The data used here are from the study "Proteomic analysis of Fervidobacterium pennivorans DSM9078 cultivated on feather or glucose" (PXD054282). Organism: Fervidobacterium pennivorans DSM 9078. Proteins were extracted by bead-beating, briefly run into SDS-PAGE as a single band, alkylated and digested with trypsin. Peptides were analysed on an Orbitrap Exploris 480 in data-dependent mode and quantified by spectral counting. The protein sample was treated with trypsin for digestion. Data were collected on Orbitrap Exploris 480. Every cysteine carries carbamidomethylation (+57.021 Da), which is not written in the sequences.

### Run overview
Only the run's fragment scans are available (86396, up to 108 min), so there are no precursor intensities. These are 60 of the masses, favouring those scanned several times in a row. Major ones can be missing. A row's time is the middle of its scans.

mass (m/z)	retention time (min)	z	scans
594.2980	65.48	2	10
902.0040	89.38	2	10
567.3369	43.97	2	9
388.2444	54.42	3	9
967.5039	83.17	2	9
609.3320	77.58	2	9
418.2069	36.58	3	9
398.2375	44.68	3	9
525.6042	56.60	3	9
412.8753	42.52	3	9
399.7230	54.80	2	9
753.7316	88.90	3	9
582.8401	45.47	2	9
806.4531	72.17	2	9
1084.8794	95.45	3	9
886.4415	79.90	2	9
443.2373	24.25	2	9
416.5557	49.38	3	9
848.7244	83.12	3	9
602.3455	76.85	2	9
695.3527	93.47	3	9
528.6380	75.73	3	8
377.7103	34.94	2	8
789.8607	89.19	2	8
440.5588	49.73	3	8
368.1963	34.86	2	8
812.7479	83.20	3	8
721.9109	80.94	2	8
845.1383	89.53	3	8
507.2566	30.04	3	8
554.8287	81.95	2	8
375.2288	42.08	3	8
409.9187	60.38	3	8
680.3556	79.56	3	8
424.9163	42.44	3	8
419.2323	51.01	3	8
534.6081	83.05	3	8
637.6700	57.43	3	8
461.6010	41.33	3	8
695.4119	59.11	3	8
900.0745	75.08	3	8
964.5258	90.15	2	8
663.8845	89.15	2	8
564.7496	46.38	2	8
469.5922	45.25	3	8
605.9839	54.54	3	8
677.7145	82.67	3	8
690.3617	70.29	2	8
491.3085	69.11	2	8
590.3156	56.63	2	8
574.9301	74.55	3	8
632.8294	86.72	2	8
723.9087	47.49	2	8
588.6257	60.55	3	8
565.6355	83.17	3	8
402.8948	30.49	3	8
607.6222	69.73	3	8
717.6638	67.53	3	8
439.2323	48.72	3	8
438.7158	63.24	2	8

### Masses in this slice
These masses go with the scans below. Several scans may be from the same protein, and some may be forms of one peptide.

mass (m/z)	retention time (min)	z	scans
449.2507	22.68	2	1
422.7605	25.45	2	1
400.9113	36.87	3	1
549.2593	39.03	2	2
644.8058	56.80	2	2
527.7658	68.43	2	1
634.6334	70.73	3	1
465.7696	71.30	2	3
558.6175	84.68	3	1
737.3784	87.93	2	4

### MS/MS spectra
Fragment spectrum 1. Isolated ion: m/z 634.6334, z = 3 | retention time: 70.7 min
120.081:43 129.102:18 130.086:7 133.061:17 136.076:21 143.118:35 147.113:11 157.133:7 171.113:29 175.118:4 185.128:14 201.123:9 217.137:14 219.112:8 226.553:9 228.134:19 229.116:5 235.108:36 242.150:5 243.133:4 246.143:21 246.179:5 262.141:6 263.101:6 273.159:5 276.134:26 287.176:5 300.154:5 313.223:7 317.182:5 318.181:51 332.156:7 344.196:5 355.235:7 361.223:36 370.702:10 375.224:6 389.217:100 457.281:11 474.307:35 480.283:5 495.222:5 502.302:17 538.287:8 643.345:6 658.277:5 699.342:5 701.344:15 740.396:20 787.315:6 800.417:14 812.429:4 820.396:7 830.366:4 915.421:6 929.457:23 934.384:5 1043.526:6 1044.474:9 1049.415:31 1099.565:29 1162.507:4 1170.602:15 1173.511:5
Fragment ions:
y(1) +K	147.113
y(2) +V	246.179
y(4) +AY	480.283
y(5) +Y	643.345
y(6) +P	740.396
y(6)++	370.702
y(14)++	820.396
b(2) +DF	263.101
b(8)	934.384
b(9) +D	1049.415
b(10) +L	1162.507
y(1)-H2O	129.102
y(1)-NH3	130.086
a(2)	235.108
internal PYAY	495.222
F immonium	120.081
Y immonium	136.076
ID: DFEGRVDDDLPYAYVK
ID confidence: confident
Source protein: Ribosomal protein uS12 methylthiotransferase RimO (rimO, H9UDW7)

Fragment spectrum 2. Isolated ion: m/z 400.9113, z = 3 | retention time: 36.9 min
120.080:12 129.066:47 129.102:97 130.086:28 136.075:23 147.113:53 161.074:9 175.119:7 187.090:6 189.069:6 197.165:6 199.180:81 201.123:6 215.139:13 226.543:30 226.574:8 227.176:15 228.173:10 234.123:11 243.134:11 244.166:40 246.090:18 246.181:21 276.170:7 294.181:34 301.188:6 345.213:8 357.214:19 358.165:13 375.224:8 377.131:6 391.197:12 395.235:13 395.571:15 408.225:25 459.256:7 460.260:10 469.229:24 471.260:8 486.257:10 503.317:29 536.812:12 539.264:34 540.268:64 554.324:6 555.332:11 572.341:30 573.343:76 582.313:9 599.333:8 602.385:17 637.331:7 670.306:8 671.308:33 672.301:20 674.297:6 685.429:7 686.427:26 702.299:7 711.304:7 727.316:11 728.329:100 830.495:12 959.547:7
Fragment ions:
y(1) +K	147.113
y(2) +V	246.181
y(3) +E	375.224
y(4) +K	503.317
y(5) +V	602.385
y(7) +DI	830.495
y(8) +E	959.547
y(9)++ +L	536.812
b(4)	486.257
b(5) +I	599.333
y(1)-H2O	129.102
y(1)-NH3	130.086
y(3)-H2O	357.214
b(4)-NH3	469.229
b(5)-NH3	582.313
parent-NH3+++	395.235
parent-NH3+++ isotope	395.571
ID: KLEDIVKEVK
ID confidence: confident
Source protein: Ribosomal protein uS12 methylthiotransferase RimO (rimO, H9UDW7)

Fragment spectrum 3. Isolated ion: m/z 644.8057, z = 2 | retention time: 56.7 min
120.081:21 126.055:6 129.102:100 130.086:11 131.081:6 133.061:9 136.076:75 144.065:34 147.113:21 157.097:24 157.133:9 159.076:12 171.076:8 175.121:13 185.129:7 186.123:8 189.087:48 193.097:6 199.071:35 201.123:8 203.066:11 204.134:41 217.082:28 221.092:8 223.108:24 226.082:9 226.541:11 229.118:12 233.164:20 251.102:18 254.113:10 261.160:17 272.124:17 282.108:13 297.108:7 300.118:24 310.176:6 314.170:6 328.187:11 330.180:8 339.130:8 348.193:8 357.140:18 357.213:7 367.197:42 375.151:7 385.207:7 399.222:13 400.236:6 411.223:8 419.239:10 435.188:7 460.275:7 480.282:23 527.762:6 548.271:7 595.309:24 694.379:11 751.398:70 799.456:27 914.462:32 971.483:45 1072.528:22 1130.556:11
Fragment ions:
y(1) +K	147.113
y(2) +G	204.134
y(3) +Y	367.197
y(4) +L	480.282
y(5) +D	595.309
y(6) +V	694.379
y(7) +G	751.398
y(8) +Y	914.462
y(9) +G	971.483
y(10) +T	1072.528
b(2) +DT	217.082
b(4) +TG	375.151
y(1)-H2O	129.102
y(1)-NH3	130.086
y(2)-H2O	186.123
y(10)-H2O++	527.762
b(2)-H2O	199.071
b(3)-H2O	300.118
b(4)-H2O	357.140
a(2)	189.087
internal TG-CO	131.081
internal GV	157.097
internal TG	159.076
internal GY-CO	193.097
internal DL-CO	201.123
internal GY	221.092
internal DL	229.118
internal GVD	272.124
internal VDL	328.187
internal GVDL	385.207
internal YGVD	435.188
Y immonium	136.076
ID: DTTGYGVDLYGK
ID confidence: confident
Source protein: Ribosomal protein uS12 methylthiotransferase RimO (rimO, H9UDW7)

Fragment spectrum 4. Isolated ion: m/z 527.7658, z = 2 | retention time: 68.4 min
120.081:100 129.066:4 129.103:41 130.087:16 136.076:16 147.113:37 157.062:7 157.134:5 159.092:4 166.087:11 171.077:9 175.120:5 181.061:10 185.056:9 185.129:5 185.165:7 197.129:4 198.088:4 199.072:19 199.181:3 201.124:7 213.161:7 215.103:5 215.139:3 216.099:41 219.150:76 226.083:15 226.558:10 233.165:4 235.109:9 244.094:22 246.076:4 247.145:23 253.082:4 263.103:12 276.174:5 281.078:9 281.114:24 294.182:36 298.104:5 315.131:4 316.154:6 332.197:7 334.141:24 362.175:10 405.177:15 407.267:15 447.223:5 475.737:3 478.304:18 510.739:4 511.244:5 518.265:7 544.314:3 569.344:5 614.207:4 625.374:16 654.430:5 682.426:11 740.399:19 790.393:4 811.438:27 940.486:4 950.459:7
Fragment ions:
y(1) +K	147.113
y(2) +F	294.182
y(3) +L	407.267
y(4) +A	478.304
y(5) +F	625.374
y(6) +D	740.399
y(7) +A	811.438
y(8) +E	940.486
b(2) +NE	244.094
b(3) +A	315.131
y(1)-H2O	129.103
y(1)-NH3	130.087
y(2)-H2O	276.174
b(2)-H2O	226.083
b(3)-NH3	298.104
a(2)	216.099
internal AL-CO	157.134
internal AL	185.129
internal DF-CO	235.109
internal DF	263.103
internal FAL	332.197
internal ADF	334.141
internal ADFA	405.177
internal DFAL	447.223
F immonium	120.081
ID: NEADFALFK
ID confidence: confident
Source protein: Ribosomal protein uS12 methylthiotransferase RimO (rimO, H9UDW7)

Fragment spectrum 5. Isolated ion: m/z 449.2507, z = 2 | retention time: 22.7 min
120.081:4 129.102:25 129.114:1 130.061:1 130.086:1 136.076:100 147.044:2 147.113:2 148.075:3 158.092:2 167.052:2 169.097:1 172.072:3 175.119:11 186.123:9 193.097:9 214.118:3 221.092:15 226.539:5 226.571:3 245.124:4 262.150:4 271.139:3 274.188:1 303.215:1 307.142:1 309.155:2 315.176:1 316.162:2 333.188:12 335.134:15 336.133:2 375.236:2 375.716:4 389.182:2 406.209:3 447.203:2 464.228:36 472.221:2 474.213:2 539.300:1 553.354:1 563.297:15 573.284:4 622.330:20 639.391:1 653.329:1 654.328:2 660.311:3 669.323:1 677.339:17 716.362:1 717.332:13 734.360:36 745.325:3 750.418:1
Fragment ions:
y(1) +R	175.119
y(2) +S	262.150
y(6)	622.330
y(7) +K	750.418
y(7)++	375.716
b(3) +FKG	333.188
y(1)-NH3	158.092
y(2)-NH3	245.124
b(3)-H2O	315.176
b(3)-NH3	316.162
F immonium	120.081
R immonium	129.114
ID: FKGGFVSR
ID confidence: confident
Source protein: Ribosomal protein uS12 methylthiotransferase RimO (rimO, H9UDW7)
Likely co-fragmented peptide: YGNVMASR, charge 2, m/z 449.22; its peaks: b(2) 221.092, b(3) 335.134, y(4) 464.228, y(5) 563.297, y(6) 677.339, y(7) 734.360

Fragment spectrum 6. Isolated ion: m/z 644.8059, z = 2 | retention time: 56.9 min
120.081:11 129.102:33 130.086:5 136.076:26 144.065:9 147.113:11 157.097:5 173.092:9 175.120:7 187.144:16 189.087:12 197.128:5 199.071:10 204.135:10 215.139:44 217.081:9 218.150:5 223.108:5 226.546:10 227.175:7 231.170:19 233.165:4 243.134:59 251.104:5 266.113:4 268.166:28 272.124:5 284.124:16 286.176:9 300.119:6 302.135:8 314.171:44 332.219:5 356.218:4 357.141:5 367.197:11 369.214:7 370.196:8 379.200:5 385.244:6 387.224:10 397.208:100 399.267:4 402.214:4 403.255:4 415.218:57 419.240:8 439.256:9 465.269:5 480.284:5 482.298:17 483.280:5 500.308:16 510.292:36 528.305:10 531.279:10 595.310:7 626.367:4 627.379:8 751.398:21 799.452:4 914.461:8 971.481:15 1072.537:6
Same precursor as scan 3 and at about the same time. The peaks in common include scan 3's y(2), y(3), y(4), y(5), y(7), y(8), y(9) and y(10).
Fragment ions:
y(1) +K	147.113
y(2) +G	204.135
y(3) +Y	367.197
y(4) +L	480.284
y(5) +D	595.310
y(7) +GV	751.398
y(8) +Y	914.461
y(9) +G	971.481
y(10) +T	1072.537
b(2) +DT	217.081
y(1)-H2O	129.102
y(1)-NH3	130.086
b(2)-H2O	199.071
b(3)-H2O	300.119
b(4)-H2O	357.141
a(2)	189.087
Y immonium	136.076
ID: DTTGYGVDLYGK
ID confidence: confident
Source protein: Ribosomal protein uS12 methylthiotransferase RimO (rimO, H9UDW7)

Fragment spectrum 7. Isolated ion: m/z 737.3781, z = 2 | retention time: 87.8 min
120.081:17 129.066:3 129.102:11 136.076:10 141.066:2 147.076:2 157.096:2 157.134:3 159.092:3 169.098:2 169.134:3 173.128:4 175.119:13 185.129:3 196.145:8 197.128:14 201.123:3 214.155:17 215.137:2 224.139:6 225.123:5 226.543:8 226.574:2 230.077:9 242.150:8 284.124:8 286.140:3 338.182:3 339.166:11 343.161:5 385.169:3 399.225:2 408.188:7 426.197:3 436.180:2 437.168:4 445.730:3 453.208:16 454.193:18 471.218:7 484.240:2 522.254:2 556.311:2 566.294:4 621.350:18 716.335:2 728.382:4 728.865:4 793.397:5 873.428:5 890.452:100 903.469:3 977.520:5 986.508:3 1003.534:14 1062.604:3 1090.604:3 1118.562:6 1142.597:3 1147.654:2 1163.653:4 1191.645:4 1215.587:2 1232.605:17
Fragment ions:
y(1) +R	175.119
y(4) +FWI	621.350
y(6) +GD	793.397
y(7) +P	890.452
y(7)++	445.730
y(8) +I	1003.534
y(9) +D	1118.562
y(10) +N	1232.605
b(2) +QL	242.150
b(4) +ND	471.218
y(7)-NH3	873.428
y(8)-NH3	986.508
y(10)-NH3	1215.587
b(2)-H2O	224.139
b(2)-NH3	225.123
b(3)-H2O	338.182
b(3)-NH3	339.166
b(4)-H2O	453.208
b(4)-NH3	454.193
b(5)-H2O	566.294
a(2)	214.155
parent-NH3++	728.865
internal ND	230.077
internal LND	343.161
internal PGDFWI	716.335
F immonium	120.081
W immonium	159.092
ID: QLNDIPGDFWIR
ID confidence: confident
Source protein: Ribosomal protein uS12 methylthiotransferase RimO (rimO, H9UDW7)

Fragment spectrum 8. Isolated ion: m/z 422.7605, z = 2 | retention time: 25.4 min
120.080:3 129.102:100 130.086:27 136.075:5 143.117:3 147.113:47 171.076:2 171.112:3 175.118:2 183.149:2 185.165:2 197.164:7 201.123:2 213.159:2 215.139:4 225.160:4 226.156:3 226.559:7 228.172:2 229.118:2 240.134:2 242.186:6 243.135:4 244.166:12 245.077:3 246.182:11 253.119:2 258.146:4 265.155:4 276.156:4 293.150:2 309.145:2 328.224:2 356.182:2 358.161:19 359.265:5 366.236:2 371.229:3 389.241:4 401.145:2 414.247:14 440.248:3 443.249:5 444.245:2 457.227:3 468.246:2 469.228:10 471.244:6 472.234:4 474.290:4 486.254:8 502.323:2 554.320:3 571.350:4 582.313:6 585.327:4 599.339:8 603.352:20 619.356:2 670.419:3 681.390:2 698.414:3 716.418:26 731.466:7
Compared with scan 2, the neutral mass is about 356.21 Da lighter. Shared peaks include that scan's b(4), b(5), y(1) and y(2). Moved by the same mass: that scan's y(7) to 474.290 (y(4) here).
Fragment ions:
y(1) +K	147.113
y(2) +V	246.182
y(3) +I	359.265
y(4) +D	474.290
y(6) +LE	716.418
b(2) +KL	242.186
b(3) +E	371.229
b(4) +D	486.254
b(5) +I	599.339
b(6) +V	698.414
y(1)-H2O	129.102
y(1)-NH3	130.086
y(2)-H2O	228.172
y(5)-H2O	585.327
b(2)-NH3	225.160
b(4)-H2O	468.246
b(4)-NH3	469.228
b(5)-NH3	582.313
parent-NH3++	414.247
internal IV-CO	185.165
internal DI-CO	201.123
internal IV	213.159
internal LE-CO	215.139
internal DI	229.118
internal LE	243.135
internal ED	245.077
internal LED	358.161
internal EDIV	457.227
internal LEDI	471.244
ID: KLEDIVK
ID confidence: confident
Source protein: Ribosomal protein uS12 methylthiotransferase RimO (rimO, H9UDW7)

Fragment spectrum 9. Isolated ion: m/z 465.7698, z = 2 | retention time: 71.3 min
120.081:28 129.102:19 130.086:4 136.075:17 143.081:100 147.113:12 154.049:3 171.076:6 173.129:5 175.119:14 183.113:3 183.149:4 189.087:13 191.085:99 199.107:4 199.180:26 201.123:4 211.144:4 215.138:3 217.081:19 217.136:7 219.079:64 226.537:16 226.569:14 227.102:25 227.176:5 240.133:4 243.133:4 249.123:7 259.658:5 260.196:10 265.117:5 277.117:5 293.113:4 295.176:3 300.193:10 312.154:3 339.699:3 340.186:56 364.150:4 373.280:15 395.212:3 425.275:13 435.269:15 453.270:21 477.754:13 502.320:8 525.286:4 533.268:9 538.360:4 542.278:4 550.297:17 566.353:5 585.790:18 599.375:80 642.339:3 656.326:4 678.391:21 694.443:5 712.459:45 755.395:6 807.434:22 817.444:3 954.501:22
Fragment ions:
y(1) +K	147.113
y(2) +L	260.196
y(3) +L	373.280
y(4) +E	502.320
y(5) +P	599.375
y(5)++	300.193
y(6) +L	712.459
b(2) +SM	219.079
y(1)-H2O	129.102
y(1)-NH3	130.086
y(6)-H2O	694.443
a(2)	191.085
internal LPE	340.186
internal LPEL	453.270
ID: SMLPELLK
ID confidence: confident
Source protein: Ribosomal protein uS12 methylthiotransferase RimO (rimO, H9UDW7)
Likely co-fragmented peptide: LLSEFEKDFIR, charge 3, m/z 466.25; its peaks: y(1) 175.119, b(2) 227.176, y(3) 435.269, y(4) 550.297, y(5) 678.391, y(6) 807.434, y(7) 954.501

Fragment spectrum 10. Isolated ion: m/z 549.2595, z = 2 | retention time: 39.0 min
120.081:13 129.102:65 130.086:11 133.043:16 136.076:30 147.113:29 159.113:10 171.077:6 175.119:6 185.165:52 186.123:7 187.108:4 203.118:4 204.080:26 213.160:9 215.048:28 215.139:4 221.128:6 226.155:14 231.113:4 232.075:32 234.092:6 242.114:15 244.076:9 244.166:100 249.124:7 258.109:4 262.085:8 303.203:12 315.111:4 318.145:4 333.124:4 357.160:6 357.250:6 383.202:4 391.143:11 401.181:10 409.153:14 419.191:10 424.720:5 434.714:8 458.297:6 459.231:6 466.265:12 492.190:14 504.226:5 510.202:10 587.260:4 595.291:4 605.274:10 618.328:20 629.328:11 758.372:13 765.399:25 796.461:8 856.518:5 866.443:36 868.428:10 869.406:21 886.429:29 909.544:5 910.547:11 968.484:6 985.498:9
Fragment ions:
y(1) +K	147.113
y(2) +P	244.166
y(3) +I	357.250
y(4) +T	458.297
y(5) +C	618.328
y(6) +F	765.399
y(6)++	383.202
y(7) +T	866.443
b(2) +AC	232.075
b(3) +T	333.124
y(1)-H2O	129.102
y(1)-NH3	130.086
y(2)-H2O	226.155
y(7)-H2O++	424.720
b(3)-H2O	315.111
a(2)	204.080
internal CTF-H2O	391.143
internal CTF	409.153
internal TFCT	510.202
F immonium	120.081
C(cam) immonium	133.043
ID: ACTFCTIPK
ID confidence: confident
Source protein: Ribosomal protein uS12 methylthiotransferase RimO (rimO, H9UDW7)
Likely co-fragmented peptide: LVQEYYGVK, charge 2, m/z 549.79; its peaks: b(2) 213.160, y(3) 303.203, y(4) 466.265, y(5) 629.328, y(6) 758.372, y(7) 886.429, y(8) 985.498

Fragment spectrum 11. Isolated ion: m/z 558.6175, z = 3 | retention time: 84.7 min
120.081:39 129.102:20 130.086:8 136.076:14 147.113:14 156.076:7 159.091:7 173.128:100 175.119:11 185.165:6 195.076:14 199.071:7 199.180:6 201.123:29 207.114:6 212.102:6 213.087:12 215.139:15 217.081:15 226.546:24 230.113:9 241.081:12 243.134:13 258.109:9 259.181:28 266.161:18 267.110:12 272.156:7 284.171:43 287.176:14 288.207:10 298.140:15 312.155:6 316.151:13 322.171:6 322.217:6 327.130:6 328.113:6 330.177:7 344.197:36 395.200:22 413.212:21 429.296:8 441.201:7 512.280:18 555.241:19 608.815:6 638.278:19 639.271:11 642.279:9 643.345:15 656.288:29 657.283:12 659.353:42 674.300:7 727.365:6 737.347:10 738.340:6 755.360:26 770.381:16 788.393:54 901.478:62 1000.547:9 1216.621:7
Fragment ions:
y(1) +K	147.113
y(2) +H	284.171
y(3) +E	413.212
y(3)++	207.114
y(4) +V	512.280
y(5) +F	659.353
y(5)++	330.177
y(6) +E	788.393
y(7) +L	901.478
y(8) +V	1000.547
y(10) +DT	1216.621
y(10)++	608.815
b(2) +QE	258.109
b(6)	674.300
y(1)-H2O	129.102
y(1)-NH3	130.086
y(2)-H2O	266.161
y(3)-H2O	395.200
y(6)-H2O	770.381
b(2)-NH3	241.081
b(3)-H2O	327.130
b(3)-NH3	328.113
b(4)-NH3	441.201
b(5)-H2O	555.241
b(6)-H2O	656.288
b(7)-H2O	755.360
a(2)	230.113
internal SI-CO	173.128
internal ES-H2O	199.071
internal SI	201.123
internal LE-CO	215.139
internal ES	217.081
internal LE	243.134
internal EH	267.110
internal SID-H2O	298.140
internal SID	316.151
F immonium	120.081
ID: QESIDTVLEFVEHK
ID confidence: confident
Source protein: Ribosomal protein uS12 methylthiotransferase RimO (rimO, H9UDW7)

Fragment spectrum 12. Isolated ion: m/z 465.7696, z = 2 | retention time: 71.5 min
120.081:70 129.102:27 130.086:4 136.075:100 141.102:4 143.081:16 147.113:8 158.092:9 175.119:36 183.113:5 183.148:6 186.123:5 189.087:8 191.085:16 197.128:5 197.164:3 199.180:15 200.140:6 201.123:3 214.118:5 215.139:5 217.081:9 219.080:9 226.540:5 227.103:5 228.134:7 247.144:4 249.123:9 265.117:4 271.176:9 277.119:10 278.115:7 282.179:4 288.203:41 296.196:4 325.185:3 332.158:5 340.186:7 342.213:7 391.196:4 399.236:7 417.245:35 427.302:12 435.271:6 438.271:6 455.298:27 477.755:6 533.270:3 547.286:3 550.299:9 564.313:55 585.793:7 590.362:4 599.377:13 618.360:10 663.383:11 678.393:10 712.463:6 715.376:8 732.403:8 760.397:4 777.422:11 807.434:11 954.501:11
The same precursor as scan 9 and at about the same time. Recurring here: scan 9's b(2), y(1), y(5) and y(6).
Fragment ions:
y(1) +K	147.113
y(5)	599.377
y(6) +L	712.463
b(2) +SM	219.080
y(1)-H2O	129.102
y(1)-NH3	130.086
a(2)	191.085
ID: SMLPELLK
ID confidence: fairly confident
Source protein: Ribosomal protein uS12 methylthiotransferase RimO (rimO, H9UDW7)
Likely co-fragmented peptide: KVNIYNVFELR, charge 3, m/z 465.60; its peaks: y(1) 175.119, y(2) 288.203, b(3) 342.213, y(3) 417.245, b(4) 455.298, y(4) 564.313, b(5) 618.360, y(5) 663.383, b(6) 732.403, y(6) 777.422

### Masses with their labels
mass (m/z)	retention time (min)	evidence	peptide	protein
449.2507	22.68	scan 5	FKGGFVSR	rimO
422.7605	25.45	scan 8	KLEDIVK	rimO
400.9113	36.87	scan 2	KLEDIVKEVK	rimO
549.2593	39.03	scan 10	ACTFCTIPK	rimO
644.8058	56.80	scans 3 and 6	DTTGYGVDLYGK	rimO
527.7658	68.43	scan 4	NEADFALFK	rimO
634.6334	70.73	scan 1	DFEGRVDDDLPYAYVK	rimO
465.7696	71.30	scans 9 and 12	SMLPELLK	rimO
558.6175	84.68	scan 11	QESIDTVLEFVEHK	rimO
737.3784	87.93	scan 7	QLNDIPGDFWIR	rimO

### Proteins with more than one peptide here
- Scans 1, 2, 3, 4, 5, 6, 7, 8, 9, 10, 11 and 12: 10 peptides of Ribosomal protein uS12 methylthiotransferase RimO (rimO, H9UDW7). These scans cover residues 13-21, 54-67, 131-146, 154-180 and 196-227 of its 431 residues.